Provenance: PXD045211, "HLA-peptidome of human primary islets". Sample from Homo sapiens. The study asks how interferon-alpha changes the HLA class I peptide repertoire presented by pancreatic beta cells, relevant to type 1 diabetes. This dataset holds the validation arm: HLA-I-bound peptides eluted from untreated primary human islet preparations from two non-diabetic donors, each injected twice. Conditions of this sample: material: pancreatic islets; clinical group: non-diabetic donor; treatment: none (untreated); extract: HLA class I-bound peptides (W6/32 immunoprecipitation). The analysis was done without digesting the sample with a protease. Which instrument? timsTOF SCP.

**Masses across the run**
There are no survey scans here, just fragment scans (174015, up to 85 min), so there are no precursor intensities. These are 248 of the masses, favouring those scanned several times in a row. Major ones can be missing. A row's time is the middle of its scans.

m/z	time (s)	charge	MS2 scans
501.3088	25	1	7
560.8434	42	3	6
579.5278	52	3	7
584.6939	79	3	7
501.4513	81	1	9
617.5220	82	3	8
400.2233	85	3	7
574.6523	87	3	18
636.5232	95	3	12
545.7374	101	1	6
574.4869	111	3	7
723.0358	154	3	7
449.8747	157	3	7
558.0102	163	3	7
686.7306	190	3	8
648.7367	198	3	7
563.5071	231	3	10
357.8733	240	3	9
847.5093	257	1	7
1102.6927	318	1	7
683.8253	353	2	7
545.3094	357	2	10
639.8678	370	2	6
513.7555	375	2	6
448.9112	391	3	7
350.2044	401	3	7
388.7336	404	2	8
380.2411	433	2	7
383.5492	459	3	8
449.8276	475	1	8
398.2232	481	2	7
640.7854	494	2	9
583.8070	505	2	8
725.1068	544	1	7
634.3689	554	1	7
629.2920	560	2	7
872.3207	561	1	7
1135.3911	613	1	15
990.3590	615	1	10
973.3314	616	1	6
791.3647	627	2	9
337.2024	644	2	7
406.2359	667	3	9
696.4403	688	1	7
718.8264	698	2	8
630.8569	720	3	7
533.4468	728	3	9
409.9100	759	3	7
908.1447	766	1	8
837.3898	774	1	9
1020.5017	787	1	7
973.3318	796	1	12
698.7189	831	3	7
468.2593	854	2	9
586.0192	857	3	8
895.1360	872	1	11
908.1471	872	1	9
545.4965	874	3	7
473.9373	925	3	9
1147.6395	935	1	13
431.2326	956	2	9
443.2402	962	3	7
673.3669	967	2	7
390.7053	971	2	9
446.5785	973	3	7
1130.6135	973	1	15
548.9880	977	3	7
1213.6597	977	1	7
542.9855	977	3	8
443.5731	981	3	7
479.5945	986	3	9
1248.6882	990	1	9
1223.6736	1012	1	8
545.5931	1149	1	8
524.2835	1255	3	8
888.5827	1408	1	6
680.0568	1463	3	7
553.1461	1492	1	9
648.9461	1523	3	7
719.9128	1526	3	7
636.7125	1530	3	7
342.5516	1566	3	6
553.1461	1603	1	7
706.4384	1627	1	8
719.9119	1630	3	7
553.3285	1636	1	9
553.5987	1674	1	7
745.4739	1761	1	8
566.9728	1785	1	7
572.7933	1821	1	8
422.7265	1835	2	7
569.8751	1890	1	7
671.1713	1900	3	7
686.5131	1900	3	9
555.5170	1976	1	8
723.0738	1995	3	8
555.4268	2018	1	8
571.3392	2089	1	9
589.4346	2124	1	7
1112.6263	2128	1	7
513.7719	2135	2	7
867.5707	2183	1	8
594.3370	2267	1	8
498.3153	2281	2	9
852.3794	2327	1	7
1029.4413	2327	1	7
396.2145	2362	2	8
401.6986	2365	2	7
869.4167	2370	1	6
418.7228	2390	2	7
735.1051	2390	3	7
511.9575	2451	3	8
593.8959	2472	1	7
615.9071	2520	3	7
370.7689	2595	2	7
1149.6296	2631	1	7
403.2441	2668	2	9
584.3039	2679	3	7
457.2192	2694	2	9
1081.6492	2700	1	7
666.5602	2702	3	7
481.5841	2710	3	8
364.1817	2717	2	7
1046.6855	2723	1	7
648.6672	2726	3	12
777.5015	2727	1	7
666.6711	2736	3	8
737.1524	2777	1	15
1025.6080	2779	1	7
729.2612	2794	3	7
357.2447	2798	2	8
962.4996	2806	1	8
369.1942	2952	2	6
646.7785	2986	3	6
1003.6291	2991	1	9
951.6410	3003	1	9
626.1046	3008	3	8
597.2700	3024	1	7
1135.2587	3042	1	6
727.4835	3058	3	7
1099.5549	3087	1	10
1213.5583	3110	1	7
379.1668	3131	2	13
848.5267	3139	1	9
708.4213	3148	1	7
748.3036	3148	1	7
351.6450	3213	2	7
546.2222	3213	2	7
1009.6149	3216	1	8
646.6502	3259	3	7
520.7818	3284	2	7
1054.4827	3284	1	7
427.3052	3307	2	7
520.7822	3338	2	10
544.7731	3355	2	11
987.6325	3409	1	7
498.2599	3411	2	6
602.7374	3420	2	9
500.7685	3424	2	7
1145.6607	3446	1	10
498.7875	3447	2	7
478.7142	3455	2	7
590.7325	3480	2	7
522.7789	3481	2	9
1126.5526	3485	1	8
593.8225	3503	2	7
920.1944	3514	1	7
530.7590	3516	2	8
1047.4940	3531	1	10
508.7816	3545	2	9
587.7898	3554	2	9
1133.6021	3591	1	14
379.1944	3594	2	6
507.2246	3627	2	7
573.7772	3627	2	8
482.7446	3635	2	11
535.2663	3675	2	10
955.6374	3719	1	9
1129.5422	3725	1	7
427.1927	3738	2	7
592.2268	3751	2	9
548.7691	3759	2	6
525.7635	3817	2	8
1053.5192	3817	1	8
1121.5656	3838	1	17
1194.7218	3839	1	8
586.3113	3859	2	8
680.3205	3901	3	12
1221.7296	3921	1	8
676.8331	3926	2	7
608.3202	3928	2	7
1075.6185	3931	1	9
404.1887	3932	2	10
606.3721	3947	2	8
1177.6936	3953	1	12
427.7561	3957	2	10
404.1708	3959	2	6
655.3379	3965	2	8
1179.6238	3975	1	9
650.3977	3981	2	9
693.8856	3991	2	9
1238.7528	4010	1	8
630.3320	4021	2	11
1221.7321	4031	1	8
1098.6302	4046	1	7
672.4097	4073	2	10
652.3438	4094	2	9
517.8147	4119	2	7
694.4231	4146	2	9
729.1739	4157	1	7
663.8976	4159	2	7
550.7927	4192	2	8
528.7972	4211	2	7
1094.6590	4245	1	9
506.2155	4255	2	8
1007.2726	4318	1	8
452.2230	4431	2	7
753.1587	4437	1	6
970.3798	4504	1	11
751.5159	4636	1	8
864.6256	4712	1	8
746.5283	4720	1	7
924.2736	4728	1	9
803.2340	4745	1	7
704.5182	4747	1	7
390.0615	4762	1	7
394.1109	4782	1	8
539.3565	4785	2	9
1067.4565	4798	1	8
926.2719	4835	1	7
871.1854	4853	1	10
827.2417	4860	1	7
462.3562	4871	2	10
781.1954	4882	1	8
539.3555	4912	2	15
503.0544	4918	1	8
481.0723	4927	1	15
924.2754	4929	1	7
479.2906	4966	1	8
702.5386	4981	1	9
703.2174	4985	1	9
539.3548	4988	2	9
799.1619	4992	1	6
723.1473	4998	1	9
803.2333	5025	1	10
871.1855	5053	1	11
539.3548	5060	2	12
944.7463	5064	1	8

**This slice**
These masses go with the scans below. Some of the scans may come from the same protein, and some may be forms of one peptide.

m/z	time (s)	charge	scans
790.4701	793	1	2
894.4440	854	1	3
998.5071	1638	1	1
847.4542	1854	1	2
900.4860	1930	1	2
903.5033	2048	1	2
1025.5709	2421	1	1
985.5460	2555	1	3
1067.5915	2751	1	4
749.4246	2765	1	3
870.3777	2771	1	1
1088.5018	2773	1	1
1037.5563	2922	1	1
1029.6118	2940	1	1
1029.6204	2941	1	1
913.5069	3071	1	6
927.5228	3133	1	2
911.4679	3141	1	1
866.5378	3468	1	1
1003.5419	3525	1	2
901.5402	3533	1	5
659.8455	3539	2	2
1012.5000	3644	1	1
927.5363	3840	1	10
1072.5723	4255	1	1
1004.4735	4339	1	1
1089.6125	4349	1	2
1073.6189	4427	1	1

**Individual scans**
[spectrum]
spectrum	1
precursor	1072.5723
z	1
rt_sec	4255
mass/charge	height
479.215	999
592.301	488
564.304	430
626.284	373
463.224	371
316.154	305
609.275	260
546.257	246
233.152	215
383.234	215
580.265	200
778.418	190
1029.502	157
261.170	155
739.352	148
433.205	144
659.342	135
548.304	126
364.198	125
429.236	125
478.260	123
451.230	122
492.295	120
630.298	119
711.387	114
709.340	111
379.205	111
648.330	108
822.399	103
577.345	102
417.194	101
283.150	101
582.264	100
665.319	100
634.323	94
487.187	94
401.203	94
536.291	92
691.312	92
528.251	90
Peptide call: YLSDLFTTL
Estimated probability: 90%
Source protein: G protein-activated inward rectifier potassium channel 1 (KCNJ3, P48549) (or a close relative)
Explained peaks:
479.22,b4
592.30,b5
564.30,a5
463.22,internal-SDLF
316.15,internal-LSD
233.15,y2
778.42,y7-18
739.35,b6
364.20,b3
429.24,internal-LSDL
822.40,b7-18

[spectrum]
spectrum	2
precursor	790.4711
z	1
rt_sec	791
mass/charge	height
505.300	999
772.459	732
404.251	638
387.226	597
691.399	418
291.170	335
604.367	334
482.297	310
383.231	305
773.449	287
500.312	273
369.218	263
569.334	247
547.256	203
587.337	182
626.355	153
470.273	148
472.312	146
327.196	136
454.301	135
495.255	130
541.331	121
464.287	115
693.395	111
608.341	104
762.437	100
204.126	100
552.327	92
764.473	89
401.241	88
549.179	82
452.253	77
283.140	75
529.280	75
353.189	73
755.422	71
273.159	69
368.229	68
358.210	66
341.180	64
Peptide call: VVSTISKG
Estimated probability: 55%
Could also be: VSVTLSGK (30%)
Explained peaks under the best match:
505.30,y5
772.46,parent-18
404.25,y4
387.23,b4
691.40,y7
291.17,y3
482.30,b5-18
773.45,parent-17
500.31,b5
369.22,b4-18
569.33,b6-18
587.34,b6
472.31,a5
401.24,internal-VSTI
273.16,y3-18

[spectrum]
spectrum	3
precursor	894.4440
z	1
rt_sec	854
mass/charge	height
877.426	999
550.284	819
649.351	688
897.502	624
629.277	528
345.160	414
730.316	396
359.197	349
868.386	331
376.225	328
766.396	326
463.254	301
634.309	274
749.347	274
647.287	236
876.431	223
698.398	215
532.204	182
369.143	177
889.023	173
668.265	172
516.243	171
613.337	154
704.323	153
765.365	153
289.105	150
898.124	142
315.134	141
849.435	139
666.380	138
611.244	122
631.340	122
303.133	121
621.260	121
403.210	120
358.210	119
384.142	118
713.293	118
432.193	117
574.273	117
Peptide call: NMVSSQTK
Estimated probability: 99%
Source protein: Overexpressed in colon carcinoma 1 protein (OCC1, Q8TAD7)
Explained peaks:
877.43,parent-17
550.28,y5
649.35,y6
629.28,b6-18
345.16,b3
730.32,b7-18
376.23,y3
463.25,y4
647.29,b6
876.43,parent-18
631.34,y6-18
303.13,internal-SSQ
358.21,y3-18
432.19,b4

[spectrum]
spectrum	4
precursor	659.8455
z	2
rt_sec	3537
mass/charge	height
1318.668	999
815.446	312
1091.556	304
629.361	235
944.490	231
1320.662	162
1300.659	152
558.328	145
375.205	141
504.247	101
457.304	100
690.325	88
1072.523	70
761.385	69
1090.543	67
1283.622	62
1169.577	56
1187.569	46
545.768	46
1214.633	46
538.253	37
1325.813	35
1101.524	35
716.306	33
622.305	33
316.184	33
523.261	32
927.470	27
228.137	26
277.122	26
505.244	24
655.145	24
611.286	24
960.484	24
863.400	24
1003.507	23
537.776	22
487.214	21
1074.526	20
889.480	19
Peptide call: NLFEWAKNSPL
Estimated probability: 99%
Source protein: Peroxisomal acyl-coenzyme A oxidase 1 (ACOX1, Q15067)
Explained peaks:
815.45,y7
1091.56,y9
629.36,y6
944.49,y8
558.33,y5
375.21,b3
504.25,b4
690.33,b5
1072.52,b9-18
761.39,b6
1090.54,b9
1169.58,b10-18
1187.57,b10
545.77,b9^2
316.18,y3
927.47,y8-17
228.14,b2
277.12,internal-FE
505.24,b4 13C
1003.51,b8
537.78,y9-17^2
487.21,b4-17
1074.53,y9-17
889.48,b7

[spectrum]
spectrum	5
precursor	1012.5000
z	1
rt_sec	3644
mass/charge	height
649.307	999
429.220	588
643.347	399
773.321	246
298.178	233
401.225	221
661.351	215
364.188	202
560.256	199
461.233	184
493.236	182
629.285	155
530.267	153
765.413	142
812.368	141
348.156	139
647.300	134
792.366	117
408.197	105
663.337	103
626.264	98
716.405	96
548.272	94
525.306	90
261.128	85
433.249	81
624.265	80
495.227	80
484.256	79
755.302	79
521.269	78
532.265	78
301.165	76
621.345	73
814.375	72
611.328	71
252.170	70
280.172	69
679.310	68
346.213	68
Peptide call: SLYPSIMMA
Estimated probability: 99%
Source protein: DNA polymerase delta catalytic subunit (POLD1, P28340)
Explained peaks:
649.31,y6
429.22,internal-PSIM
643.35,b6-18
298.18,internal-PSI
661.35,b6
364.19,b3
560.26,internal-PSIMM
461.23,b4
530.27,b5-18
812.37,y7
348.16,internal-YPS
548.27,b5
433.25,a4

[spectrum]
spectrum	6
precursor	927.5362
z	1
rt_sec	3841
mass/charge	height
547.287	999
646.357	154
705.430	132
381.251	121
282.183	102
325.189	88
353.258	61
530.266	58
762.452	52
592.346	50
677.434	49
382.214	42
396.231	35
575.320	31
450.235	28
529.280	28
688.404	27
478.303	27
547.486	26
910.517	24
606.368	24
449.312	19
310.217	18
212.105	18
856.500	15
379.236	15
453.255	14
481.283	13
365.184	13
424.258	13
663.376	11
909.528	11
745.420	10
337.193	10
Peptide call: APIVPNLGF
Estimated probability: 99%
Source protein: Pancreatic triacylglycerol lipase (PNLIP, P16233)
Explained peaks:
547.29,y5
646.36,y6
705.43,b7
381.25,b4
282.18,b3
325.19,internal-PNL
353.26,a4
530.27,y5-17
762.45,b8
592.35,b6
677.43,a7
382.21,internal-PNLG
575.32,b6-17
450.24,y4
688.40,b7-17
478.30,b5
310.22,internal-PIV
212.11,internal-PN
856.50,y8
424.26,internal-IVPN
909.53,parent-18
745.42,b8-17

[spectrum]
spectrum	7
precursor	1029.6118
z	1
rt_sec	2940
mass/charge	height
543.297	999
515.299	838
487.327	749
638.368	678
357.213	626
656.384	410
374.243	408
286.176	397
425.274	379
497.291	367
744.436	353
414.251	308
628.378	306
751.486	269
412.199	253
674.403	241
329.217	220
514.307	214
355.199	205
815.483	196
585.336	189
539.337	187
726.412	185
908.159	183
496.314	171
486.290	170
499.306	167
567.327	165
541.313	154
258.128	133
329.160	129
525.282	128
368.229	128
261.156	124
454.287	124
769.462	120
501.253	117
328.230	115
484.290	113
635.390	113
Peptide call: TLAAWLINK
Estimated probability: 99%
Source protein: Intraflagellar transport protein 57 homolog (IFT57, Q9NWB7)
Explained peaks:
543.30,b5
515.30,a5
487.33,y4
638.37,b6-18
357.21,b4
656.38,b6
374.24,y3
286.18,b3
744.44,y6
628.38,a6
329.22,a4
815.48,y7
258.13,internal-AW
329.16,internal-AAW
525.28,b5-18
261.16,y2
769.46,b7
484.29,internal-AWLI

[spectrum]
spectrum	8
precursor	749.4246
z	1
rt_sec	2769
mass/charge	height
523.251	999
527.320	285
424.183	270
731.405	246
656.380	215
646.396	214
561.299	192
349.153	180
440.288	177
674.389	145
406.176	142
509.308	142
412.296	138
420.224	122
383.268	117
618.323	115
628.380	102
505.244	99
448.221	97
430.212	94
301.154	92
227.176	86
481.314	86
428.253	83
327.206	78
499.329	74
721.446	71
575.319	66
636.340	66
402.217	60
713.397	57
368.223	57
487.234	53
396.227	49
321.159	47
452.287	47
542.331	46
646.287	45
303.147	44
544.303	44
Peptide call: LIVGGSFG
Estimated probability: 95%
Source protein: Cytochrome c oxidase assembly protein COX16 homolog, mitochondrial (COX16, Q9P0S2)
Explained peaks:
523.25,y6
527.32,b6
424.18,y5
731.41,parent-18
656.38,b7-18
646.40,a7
349.15,y4-18
440.29,b5
674.39,b7
406.18,y5-18
509.31,b6-18
412.30,a5
383.27,b4
618.32,y7-18
505.24,y6-18
301.15,internal-VGGS
227.18,b2
327.21,internal-IVGG
499.33,a6
636.34,y7

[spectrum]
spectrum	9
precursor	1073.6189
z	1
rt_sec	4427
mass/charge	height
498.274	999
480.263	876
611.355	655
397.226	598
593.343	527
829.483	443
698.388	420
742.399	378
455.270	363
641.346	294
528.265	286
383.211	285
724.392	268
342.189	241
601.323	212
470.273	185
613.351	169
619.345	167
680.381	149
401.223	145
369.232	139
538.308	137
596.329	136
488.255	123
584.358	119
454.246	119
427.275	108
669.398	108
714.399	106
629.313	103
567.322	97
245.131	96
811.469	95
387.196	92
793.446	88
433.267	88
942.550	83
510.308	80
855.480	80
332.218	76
Peptide call: MLPLWTLSL
Estimated probability: 99%
Source protein: Pancreatic triacylglycerol lipase (PNLIP, P16233)
Explained peaks:
498.27,internal-PLWT
611.36,internal-PLWTL
397.23,internal-PLW
829.48,y7
698.39,internal-PLWTLS
742.40,b6
455.27,b4
641.35,b5
383.21,internal-LWT-18
724.39,b6-18
342.19,b3
613.35,a5
619.35,y5
401.22,internal-LWT
488.26,internal-WTLS
427.28,a4
714.40,a6
245.13,b2
811.47,y7-18
433.27,y4
942.55,y8
510.31,internal-LPLW
855.48,b7
332.22,y3

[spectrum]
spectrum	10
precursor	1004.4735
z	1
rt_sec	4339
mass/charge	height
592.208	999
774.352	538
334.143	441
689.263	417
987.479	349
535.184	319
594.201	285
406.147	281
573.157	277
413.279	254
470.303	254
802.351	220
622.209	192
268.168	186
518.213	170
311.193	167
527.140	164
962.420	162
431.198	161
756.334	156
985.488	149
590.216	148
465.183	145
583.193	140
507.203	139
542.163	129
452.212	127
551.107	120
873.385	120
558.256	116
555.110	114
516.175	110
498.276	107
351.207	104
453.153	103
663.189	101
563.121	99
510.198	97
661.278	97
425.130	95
Peptide call: [-17.0265]-QM[+15.9949]FEGPLAL
Estimated probability: 99%
Source protein: Threonylcarbamoyl-AMP synthase (YRDC, Q86U90)
Explained peaks:
592.21,b5
774.35,a7
334.14,internal-FEG
689.26,b6
535.18,b4
406.15,b3
413.28,y4
470.30,y5
802.35,b7
268.17,internal-GPL
431.20,internal-FEGP
873.39,b8
661.28,a6

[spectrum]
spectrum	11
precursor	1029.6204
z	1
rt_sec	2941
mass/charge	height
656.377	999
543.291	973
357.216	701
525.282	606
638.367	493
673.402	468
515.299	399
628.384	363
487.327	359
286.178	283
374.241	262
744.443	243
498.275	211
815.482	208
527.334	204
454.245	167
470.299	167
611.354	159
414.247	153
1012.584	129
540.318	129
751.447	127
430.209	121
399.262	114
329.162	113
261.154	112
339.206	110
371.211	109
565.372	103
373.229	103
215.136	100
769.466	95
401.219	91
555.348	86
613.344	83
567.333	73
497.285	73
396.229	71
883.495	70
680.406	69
The same precursor as scan 7 and at about the same time. Shared peaks include scan 7's b5, b6, b7, y2, y3, y4, y6 and y7.
Peptide call: TLAAWLINK
Estimated probability: 99%
Source protein: Intraflagellar transport protein 57 homolog (IFT57, Q9NWB7)
Explained peaks:
656.38,b6
543.29,b5
357.22,b4
525.28,b5-18
638.37,b6-18
673.40,y5
515.30,a5
628.38,a6
487.33,y4
286.18,b3
374.24,y3
744.44,y6
815.48,y7
470.30,y4-17
1012.58,parent-17
751.45,b7-18
329.16,internal-AAW
261.15,y2
339.21,b4-18
371.21,internal-AWL
215.14,b2
769.47,b7
883.50,b8

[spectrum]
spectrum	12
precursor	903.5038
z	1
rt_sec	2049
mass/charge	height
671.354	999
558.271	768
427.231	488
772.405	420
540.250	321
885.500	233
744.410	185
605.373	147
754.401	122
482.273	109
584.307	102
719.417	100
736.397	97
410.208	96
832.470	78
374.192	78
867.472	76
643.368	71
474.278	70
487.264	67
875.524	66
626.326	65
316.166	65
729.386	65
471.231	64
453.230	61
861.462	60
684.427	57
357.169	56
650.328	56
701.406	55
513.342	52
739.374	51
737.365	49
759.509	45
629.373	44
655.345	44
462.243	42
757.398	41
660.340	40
Peptide call: SPNKMLTL
Estimated probability: 99%
Source protein: Hepatocyte nuclear factor 3-beta (FOXA2, Q9Y261)
Explained peaks:
671.35,b6
558.27,b5
427.23,b4
772.41,b7
885.50,parent-18
744.41,a7
605.37,y5
754.40,b7-18
719.42,y6
410.21,b4-17
374.19,internal-NKM
643.37,a6
474.28,internal-KMLT
487.26,internal-NKML
701.41,y6-18

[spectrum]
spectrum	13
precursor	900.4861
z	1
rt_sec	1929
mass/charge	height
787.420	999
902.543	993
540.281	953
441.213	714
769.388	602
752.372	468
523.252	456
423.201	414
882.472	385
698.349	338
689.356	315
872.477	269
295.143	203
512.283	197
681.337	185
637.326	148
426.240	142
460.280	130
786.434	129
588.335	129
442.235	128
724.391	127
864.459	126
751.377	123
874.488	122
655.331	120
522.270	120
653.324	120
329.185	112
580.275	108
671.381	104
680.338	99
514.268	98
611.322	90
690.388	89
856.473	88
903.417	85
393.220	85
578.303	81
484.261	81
Peptide call: NPTQVGTAL
Estimated probability: 99%
Source protein: Conserved oligomeric Golgi complex subunit 5 (COG5, Q9UP83)
Explained peaks:
540.28,b5
441.21,b4
769.39,b8
752.37,b8-17
523.25,b5-17
423.20,b4-18
882.47,parent-18
698.35,b7
512.28,a5
681.34,b7-17
426.24,internal-PTQV
460.28,y5
786.43,y8
588.34,y6
751.38,b8-18
522.27,b5-18
329.19,internal-TQV
580.28,b6-17
671.38,y7-18
680.34,b7-18

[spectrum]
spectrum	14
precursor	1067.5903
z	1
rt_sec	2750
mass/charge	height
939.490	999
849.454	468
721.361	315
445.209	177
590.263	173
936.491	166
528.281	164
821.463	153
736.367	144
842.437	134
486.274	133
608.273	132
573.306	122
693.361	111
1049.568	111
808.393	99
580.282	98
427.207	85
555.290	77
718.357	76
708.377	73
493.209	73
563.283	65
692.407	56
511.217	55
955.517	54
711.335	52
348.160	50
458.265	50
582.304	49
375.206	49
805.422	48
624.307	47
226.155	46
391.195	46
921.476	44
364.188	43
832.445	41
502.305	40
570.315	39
Peptide call: KPPYSYISL
Estimated probability: 99%
Source protein: Hepatocyte nuclear factor 3-beta (FOXA2, Q9Y261) (or a close relative)
Explained peaks:
939.49,y8
849.45,b7
721.36,internal-PPYSYI
445.21,internal-PPYS
936.49,b8
821.46,a7
736.37,b6
842.44,y7
486.27,b4
608.27,internal-PPYSY
573.31,b5
1049.57,parent-18
555.29,b5-18
718.36,b6-18
708.38,a6
511.22,internal-PYSY
711.34,internal-PYSYIS
348.16,internal-PYS
582.30,y5
624.31,internal-PYSYI
226.16,b2
921.48,y8-18
364.19,internal-SYI
832.45,b7-17

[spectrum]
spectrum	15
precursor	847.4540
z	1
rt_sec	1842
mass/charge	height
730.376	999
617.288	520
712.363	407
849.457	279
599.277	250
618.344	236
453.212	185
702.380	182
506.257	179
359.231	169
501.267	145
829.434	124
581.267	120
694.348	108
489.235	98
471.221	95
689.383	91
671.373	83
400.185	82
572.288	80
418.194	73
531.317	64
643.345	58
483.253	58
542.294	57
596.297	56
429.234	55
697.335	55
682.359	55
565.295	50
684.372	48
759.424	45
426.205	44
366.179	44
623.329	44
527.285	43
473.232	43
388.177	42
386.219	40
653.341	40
Peptide call: SAASTAQLV
Estimated probability: 98%
Source protein: Laminin subunit beta-2 (LAMB2, P55268)
Explained peaks:
730.38,b8
617.29,b7
712.36,b8-18
599.28,b7-18
618.34,y6
702.38,a8
359.23,y3
829.43,parent-18
489.24,b6
471.22,b6-18
689.38,y7
671.37,y7-18
400.19,b5-18
418.19,b5
531.32,y5

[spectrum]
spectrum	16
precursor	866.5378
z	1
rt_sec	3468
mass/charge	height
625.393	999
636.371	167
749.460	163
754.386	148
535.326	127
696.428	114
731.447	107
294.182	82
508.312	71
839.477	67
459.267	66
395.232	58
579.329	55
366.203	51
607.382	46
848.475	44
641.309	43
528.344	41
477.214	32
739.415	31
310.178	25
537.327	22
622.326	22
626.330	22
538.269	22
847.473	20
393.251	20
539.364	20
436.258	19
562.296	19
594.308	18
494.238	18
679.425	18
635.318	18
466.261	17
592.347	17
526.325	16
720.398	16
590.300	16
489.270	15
Peptide call: GLAPPVTIV
Estimated probability: 99%
Source protein: Aryl hydrocarbon receptor nuclear translocator (ARNT, P27540)
Explained peaks:
625.39,y6
636.37,b7
749.46,b8
535.33,b6
696.43,y7
731.45,b8-18
294.18,internal-PPV
508.31,internal-PPVTI
395.23,internal-PPVT
607.38,y6-18
528.34,y5
436.26,b5

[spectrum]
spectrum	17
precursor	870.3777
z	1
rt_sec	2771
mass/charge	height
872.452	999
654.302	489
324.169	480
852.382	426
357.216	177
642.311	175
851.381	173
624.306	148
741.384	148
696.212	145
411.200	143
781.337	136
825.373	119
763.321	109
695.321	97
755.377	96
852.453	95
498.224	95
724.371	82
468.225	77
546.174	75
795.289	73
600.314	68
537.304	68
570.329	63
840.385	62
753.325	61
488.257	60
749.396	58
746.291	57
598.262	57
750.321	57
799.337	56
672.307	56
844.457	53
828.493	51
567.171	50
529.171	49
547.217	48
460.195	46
Peptide call: SEWGSPHA
Estimated probability: 99%
Source protein: Pancreatic polypeptide prohormone (PPY, P01298)
Explained peaks:
654.30,y6
324.17,y3
852.38,parent-18
411.20,y4
781.34,b7
763.32,b7-18
468.23,y5
547.22,b5
460.20,b4

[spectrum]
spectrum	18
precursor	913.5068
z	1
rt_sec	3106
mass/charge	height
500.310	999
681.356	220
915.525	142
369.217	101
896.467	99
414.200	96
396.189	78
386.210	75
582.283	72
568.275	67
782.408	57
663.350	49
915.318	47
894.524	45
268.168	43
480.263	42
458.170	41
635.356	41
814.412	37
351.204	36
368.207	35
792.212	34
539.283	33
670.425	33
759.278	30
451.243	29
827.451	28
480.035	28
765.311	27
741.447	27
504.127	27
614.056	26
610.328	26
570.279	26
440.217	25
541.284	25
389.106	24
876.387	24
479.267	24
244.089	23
Peptide call: ENGIPAVTI
Estimated probability: 99%
Source protein: Laminin subunit beta-2 (LAMB2, P55268)
Explained peaks:
500.31,y5
681.36,b7
369.22,internal-PAVT
896.47,parent-17
414.20,b4
396.19,b4-18
386.21,a4
582.28,b6
782.41,b8
663.35,b7-18
268.17,internal-GIP
670.43,y7
244.09,b2

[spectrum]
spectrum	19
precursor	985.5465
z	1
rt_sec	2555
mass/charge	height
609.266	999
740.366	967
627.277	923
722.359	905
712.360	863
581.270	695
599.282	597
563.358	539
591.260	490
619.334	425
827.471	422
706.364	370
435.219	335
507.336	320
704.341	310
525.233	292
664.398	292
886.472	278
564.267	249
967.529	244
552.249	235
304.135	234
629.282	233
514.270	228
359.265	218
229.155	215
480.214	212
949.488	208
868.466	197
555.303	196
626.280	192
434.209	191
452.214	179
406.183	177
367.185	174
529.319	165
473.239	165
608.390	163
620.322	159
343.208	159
Peptide call: GTYTGFIKV
Estimated probability: 99%
Source protein: Ras association domain-containing protein 5 (RASSF5, Q8WWW0)
Explained peaks:
609.27,b6-18
740.37,b7
627.28,b6
722.36,b7-18
712.36,a7
599.28,a6
563.36,y5
827.47,y7
664.40,y6
967.53,parent-18
359.27,y3
480.21,b5
868.47,b8
452.21,a5

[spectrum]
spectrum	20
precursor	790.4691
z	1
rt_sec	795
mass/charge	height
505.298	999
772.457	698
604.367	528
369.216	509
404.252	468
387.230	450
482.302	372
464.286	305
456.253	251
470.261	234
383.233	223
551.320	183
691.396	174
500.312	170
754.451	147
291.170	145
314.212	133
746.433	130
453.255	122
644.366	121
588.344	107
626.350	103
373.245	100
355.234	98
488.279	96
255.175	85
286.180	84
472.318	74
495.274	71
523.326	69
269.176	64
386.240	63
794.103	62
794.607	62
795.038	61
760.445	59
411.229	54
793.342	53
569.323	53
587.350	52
Peptide call: VSVTLSGK
Estimated probability: 98%
Source protein: Pancreatic triacylglycerol lipase (PNLIP, P16233)
Explained peaks:
505.30,y5
772.46,parent-18
604.37,y6
369.22,b4-18
404.25,y4
387.23,b4
482.30,b5-18
691.40,y7
500.31,b5
291.17,y3
314.21,internal-VTL
644.37,b7
626.35,b7-18
488.28,y5-17
286.18,b3
472.32,a5
386.24,y4-18
569.32,b6-18
587.35,b6

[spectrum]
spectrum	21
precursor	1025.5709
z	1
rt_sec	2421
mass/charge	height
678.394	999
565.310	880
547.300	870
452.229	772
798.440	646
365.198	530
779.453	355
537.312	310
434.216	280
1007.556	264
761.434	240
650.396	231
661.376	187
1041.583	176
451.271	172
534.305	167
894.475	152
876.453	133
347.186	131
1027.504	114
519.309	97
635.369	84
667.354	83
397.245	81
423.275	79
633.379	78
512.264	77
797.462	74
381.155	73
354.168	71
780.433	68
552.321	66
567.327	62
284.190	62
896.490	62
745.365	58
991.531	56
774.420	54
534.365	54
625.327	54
Peptide call: VQHSIITDL
Estimated probability: 99%
Source protein: DNA polymerase delta catalytic subunit (POLD1, P28340)
Explained peaks:
678.39,b6
565.31,b5
547.30,b5-18
452.23,b4
798.44,y7
365.20,b3
779.45,b7
537.31,a5
434.22,b4-18
1007.56,parent-18
761.43,b7-18
650.40,a6
661.38,y6
451.27,internal-HSII
894.48,b8
876.45,b8-18
780.43,y7-18

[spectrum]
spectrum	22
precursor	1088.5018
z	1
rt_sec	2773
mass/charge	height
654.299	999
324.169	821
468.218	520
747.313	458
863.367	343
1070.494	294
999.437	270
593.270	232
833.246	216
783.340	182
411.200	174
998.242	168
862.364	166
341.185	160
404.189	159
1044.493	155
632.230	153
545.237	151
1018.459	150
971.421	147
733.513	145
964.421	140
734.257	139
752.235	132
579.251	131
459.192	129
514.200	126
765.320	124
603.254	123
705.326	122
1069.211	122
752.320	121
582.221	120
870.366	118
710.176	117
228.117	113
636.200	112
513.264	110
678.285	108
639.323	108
Compared with scan 17, this peptide measures about 218.12 Da heavier. Shared peaks include that scan's y3, y4, y5 and y6.
Peptide call: AFSEWGSPHA
Estimated probability: 99%
Source protein: Pancreatic polypeptide prohormone (PPY, P01298)
Explained peaks:
654.30,y6
324.17,y3
468.22,y5
747.31,b7-18
1070.49,parent-18
999.44,b9
783.34,y7
411.20,y4
862.36,b8
765.32,b7
603.25,b5-18
870.37,y8
678.29,b6

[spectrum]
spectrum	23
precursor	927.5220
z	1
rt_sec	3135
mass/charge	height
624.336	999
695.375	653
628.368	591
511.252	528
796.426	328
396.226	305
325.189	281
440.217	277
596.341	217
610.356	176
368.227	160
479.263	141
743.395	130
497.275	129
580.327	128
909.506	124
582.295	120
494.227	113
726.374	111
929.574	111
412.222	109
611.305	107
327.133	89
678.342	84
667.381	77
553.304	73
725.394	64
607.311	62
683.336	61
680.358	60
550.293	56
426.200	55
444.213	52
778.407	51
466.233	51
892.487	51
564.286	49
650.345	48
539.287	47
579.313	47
Peptide call: ALDPNIATL
Estimated probability: 95%
Source protein: Splicing regulatory glutamine/lysine-rich protein 1 (SREK1, Q8WXA9)
Explained peaks:
624.34,b6
695.38,b7
628.37,y6
511.25,b5
796.43,b8
396.23,internal-PNIA
325.19,internal-PNI
440.22,internal-LDPN
596.34,a6
610.36,y6-18
743.40,y7
497.28,internal-PNIAT
909.51,parent-18
494.23,b5-17
726.37,y7-17
327.13,internal-DPN
678.34,b7-17
667.38,a7
607.31,b6-17
778.41,b8-18

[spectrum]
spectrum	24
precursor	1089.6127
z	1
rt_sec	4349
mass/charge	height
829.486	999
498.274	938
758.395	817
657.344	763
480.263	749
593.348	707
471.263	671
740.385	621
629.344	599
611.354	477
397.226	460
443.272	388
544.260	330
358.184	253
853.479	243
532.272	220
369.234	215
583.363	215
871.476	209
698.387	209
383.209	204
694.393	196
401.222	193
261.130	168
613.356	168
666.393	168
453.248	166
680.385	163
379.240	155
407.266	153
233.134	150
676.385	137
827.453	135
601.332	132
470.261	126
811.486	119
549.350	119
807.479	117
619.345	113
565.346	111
Compared with scan 9, the neutral mass is about 15.99 Da heavier. Shared peaks include scan 9's y5 and y7. Moved by the same mass: that scan's b2 to 261.13, b3 to 358.18, b4 to 471.26, b5 to 657.34, b6 to 758.40.
Peptide call: M[+15.9949]LPLWTLSL
Estimated probability: 99%
Source protein: Pancreatic triacylglycerol lipase (PNLIP, P16233)
Explained peaks:
829.49,y7
498.27,internal-PLWT
758.40,b6
657.34,b5
593.35,b5-64
471.26,b4
740.39,b6-18
629.34,a5
611.35,internal-PLWTL
397.23,internal-PLW
443.27,a4
358.18,b3
853.48,b7-18
871.48,b7
698.39,internal-PLWTLS
383.21,internal-LWT-18
694.39,b6-64
401.22,internal-LWT
261.13,b2
453.25,b4-18
407.27,b4-64
233.13,a2
601.33,y5-18
811.49,y7-18
807.48,b7-64
619.35,y5

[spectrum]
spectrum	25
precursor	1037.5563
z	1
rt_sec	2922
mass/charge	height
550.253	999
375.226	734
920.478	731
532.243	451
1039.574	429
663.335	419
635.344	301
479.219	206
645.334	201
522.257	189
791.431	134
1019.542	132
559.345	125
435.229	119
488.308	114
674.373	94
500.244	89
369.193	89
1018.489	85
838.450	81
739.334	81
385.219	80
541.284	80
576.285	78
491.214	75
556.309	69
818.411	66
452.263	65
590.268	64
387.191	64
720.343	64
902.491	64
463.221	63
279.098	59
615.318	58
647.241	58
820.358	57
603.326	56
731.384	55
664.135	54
Peptide call: SIYDAIKEV
Estimated probability: 99%
Source protein: Ras association domain-containing protein 5 (RASSF5, Q8WWW0)
Explained peaks:
550.25,b5
375.23,y3
920.48,b8
532.24,b5-18
663.34,b6
635.34,a6
479.22,b4
522.26,a5
791.43,b7
1019.54,parent-18
559.35,y5
488.31,y4
674.37,y6
463.22,internal-IYDA
279.10,internal-YD

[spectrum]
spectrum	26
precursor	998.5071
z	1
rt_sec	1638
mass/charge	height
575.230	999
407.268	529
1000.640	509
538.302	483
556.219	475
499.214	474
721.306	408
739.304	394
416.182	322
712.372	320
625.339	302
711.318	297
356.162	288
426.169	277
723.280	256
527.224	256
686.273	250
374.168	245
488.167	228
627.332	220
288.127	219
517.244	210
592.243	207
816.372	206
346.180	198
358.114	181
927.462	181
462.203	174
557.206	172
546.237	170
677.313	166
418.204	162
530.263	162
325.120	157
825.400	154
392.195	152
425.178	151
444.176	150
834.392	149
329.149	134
Peptide call: ATNSSMFLK
Estimated probability: 99%
Source protein: Conserved oligomeric Golgi complex subunit 5 (COG5, Q9UP83)
Explained peaks:
407.27,y3
538.30,y4
721.31,b7-18
739.30,b7
712.37,y6
625.34,y5
711.32,a7
356.16,b4-18
374.17,b4
592.24,b6
927.46,y8
392.20,internal-MFL
444.18,b5-17
834.39,b8-18

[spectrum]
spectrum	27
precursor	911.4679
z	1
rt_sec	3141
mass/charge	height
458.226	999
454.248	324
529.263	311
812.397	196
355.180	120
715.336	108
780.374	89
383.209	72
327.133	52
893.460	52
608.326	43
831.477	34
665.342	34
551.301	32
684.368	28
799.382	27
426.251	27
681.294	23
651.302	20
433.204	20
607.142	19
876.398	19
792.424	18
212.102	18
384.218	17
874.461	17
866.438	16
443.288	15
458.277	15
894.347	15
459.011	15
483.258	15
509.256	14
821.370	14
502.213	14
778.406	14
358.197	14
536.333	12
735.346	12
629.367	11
Peptide call: VPWAPGGDL
Estimated probability: 99%
Source protein: E3 ubiquitin-protein ligase RNF149 (RNF149, Q8NC42)
Explained peaks:
458.23,y5
454.25,b4
529.26,y6
812.40,y8
355.18,internal-PWA
715.34,y7
780.37,b8
383.21,b3
327.13,internal-PGGD
893.46,parent-18
608.33,b6
665.34,b7
551.30,b5
426.25,a4
212.10,internal-PGG
384.22,b3 13C
509.26,internal-PWAPG

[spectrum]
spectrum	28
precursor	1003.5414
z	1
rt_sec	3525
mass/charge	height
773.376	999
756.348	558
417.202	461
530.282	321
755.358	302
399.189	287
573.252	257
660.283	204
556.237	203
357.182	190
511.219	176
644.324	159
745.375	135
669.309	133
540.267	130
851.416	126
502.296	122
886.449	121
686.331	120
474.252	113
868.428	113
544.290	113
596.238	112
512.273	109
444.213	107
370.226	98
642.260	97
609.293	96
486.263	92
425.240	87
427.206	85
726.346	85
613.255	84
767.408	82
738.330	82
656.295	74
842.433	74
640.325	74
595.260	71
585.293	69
Peptide call: SLTDINELV
Estimated probability: 90%
Could also be: SDTLINELV (5%)
Source protein: Laminin subunit beta-2 (LAMB2, P55268)
Explained peaks under the best match:
773.38,b7
756.35,b7-17
417.20,b4
530.28,b5
755.36,b7-18
399.19,b4-18
357.18,internal-INE
644.32,b6
745.38,a7
886.45,b8
474.25,y4
868.43,b8-18
512.27,b5-18
444.21,internal-TDIN

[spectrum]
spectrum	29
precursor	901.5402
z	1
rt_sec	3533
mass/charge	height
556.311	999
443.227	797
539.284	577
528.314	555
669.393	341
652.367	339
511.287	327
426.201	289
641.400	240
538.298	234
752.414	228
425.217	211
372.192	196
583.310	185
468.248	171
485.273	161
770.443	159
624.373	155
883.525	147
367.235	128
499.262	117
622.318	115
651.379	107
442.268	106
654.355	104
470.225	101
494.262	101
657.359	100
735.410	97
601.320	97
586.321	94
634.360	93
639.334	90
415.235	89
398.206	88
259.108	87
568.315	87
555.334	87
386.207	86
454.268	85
Peptide call: NLQSLITL
Estimated probability: 55%
Could also be: SGNLAIITL (25%); ALNSGILTI (10%)
Explained peaks under the best match:
556.31,b5
443.23,b4
539.28,b5-17
528.31,a5
669.39,b6
652.37,b6-17
426.20,b4-17
641.40,a6
538.30,b5-18
752.41,b7-18
425.22,b4-18
770.44,b7
883.53,parent-18
651.38,b6-18
442.27,internal-LQSL
657.36,y6-17
415.24,a4

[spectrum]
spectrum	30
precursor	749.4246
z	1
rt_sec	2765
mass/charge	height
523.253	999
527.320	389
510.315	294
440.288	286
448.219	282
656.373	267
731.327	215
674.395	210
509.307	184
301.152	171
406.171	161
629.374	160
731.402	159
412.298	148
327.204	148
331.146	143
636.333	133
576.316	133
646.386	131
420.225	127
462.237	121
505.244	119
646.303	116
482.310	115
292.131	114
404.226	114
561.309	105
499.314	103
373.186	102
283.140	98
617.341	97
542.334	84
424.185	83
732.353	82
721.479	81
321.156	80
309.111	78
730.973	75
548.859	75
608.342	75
Same precursor as scan 8 and at about the same time. The peaks in common include scan 8's b5, b6, b7, y5, y6 and y7.
Peptide call: LIVGGSFG
Estimated probability: 99%
Source protein: Cytochrome c oxidase assembly protein COX16 homolog, mitochondrial (COX16, Q9P0S2)
Explained peaks:
523.25,y6
527.32,b6
440.29,b5
656.37,b7-18
674.40,b7
509.31,b6-18
301.15,internal-VGGS
406.17,y5-18
412.30,a5
327.20,internal-IVGG
636.33,y7
646.39,a7
505.24,y6-18
292.13,y3-18
424.19,y5

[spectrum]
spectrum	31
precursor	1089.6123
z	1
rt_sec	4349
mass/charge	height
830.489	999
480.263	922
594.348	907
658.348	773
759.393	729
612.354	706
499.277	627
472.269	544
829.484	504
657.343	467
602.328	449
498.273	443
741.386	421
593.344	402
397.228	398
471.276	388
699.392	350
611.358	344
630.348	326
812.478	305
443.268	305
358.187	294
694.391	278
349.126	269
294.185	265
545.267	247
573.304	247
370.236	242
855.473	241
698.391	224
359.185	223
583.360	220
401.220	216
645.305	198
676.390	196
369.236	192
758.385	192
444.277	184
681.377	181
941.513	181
Same precursor as scan 24 and at about the same time. The peaks in common include that scan's b3, b5, b6 and y7.
Peptide call: M[+15.9949]LPLWTLSL
Estimated probability: 90%
Source protein: Pancreatic triacylglycerol lipase (PNLIP, P16233)
Explained peaks:
829.48,y7
657.34,b5
593.34,b5-64
471.28,b4
443.27,a4
358.19,b3
694.39,b6-64
294.19,b3-64
758.39,b6
444.28,a4 13C

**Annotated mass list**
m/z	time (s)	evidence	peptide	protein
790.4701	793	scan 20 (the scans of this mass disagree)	VSVTLSGK	PNLIP
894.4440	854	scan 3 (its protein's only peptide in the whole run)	NMVSSQTK	OCC1 (rests on one peptide)
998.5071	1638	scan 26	ATNSSMFLK	COG5
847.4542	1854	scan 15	SAASTAQLV	LAMB2
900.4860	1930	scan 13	NPTQVGTAL	COG5
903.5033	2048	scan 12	SPNKMLTL	FOXA2
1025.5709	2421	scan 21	VQHSIITDL	POLD1
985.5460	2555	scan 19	GTYTGFIKV	RASSF5
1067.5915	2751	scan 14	KPPYSYISL	FOXA2 (or a close relative)
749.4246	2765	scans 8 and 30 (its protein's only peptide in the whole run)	LIVGGSFG	COX16 (rests on one peptide)
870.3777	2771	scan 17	SEWGSPHA	PPY
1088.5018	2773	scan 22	AFSEWGSPHA	PPY
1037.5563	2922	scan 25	SIYDAIKEV	RASSF5
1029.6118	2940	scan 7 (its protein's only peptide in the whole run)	TLAAWLINK	IFT57 (rests on one peptide)
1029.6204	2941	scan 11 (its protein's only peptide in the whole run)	TLAAWLINK	IFT57 (rests on one peptide)
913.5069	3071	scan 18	ENGIPAVTI	LAMB2
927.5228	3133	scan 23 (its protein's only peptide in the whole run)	ALDPNIATL	SREK1 (rests on one peptide)
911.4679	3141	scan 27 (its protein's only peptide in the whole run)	VPWAPGGDL	RNF149 (rests on one peptide)
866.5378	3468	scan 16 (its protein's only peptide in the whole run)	GLAPPVTIV	ARNT (rests on one peptide)
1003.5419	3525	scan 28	SLTDINELV	LAMB2
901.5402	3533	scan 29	NLQSLITL (uncertain)	-
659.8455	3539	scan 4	NLFEWAKNSPL	ACOX1
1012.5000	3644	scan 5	SLYPSIMMA	POLD1
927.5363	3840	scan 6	APIVPNLGF	PNLIP
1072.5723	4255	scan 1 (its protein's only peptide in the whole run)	YLSDLFTTL	KCNJ3 (or a close relative) (rests on one peptide)
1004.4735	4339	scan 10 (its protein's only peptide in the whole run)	[-17.0265]-QM[+15.9949]FEGPLAL	YRDC (rests on one peptide)
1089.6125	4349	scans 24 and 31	M[+15.9949]LPLWTLSL	PNLIP
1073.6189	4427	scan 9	MLPLWTLSL	PNLIP

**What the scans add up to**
- Scans 5 and 21: 2 peptides of DNA polymerase delta catalytic subunit (POLD1, P28340). These scans cover residues 489-497 and 605-613 of its 1107 residues.
- Scans 6, 9, 20, 24 and 31: 3 peptides of Pancreatic triacylglycerol lipase (PNLIP, P16233). These scans cover residues 1-9, 224-232 and 359-366 of its 465 residues.
- Scans 12 and 14: 2 peptides of Hepatocyte nuclear factor 3-beta (FOXA2, Q9Y261). These scans cover residues 159-167 and 175-182 of its 457 residues. 1 of the peptides could also come from a close relative.
- Scans 13 and 26: 2 peptides of Conserved oligomeric Golgi complex subunit 5 (COG5, Q9UP83). These scans cover residues 255-263 and 398-406 of its 860 residues.
- Scans 15, 18 and 28: 3 peptides of Laminin subunit beta-2 (LAMB2, P55268). These scans cover residues 127-135, 1251-1259 and 1401-1409 of its 1798 residues.
- Scans 17 and 22: 2 peptides of Pancreatic polypeptide prohormone (PPY, P01298). These scans cover residues 75-84 of its 95 residues.
- Scans 19 and 25: 2 peptides of Ras association domain-containing protein 5 (RASSF5, Q8WWW0). These scans cover residues 234-242 and 260-268 of its 418 residues.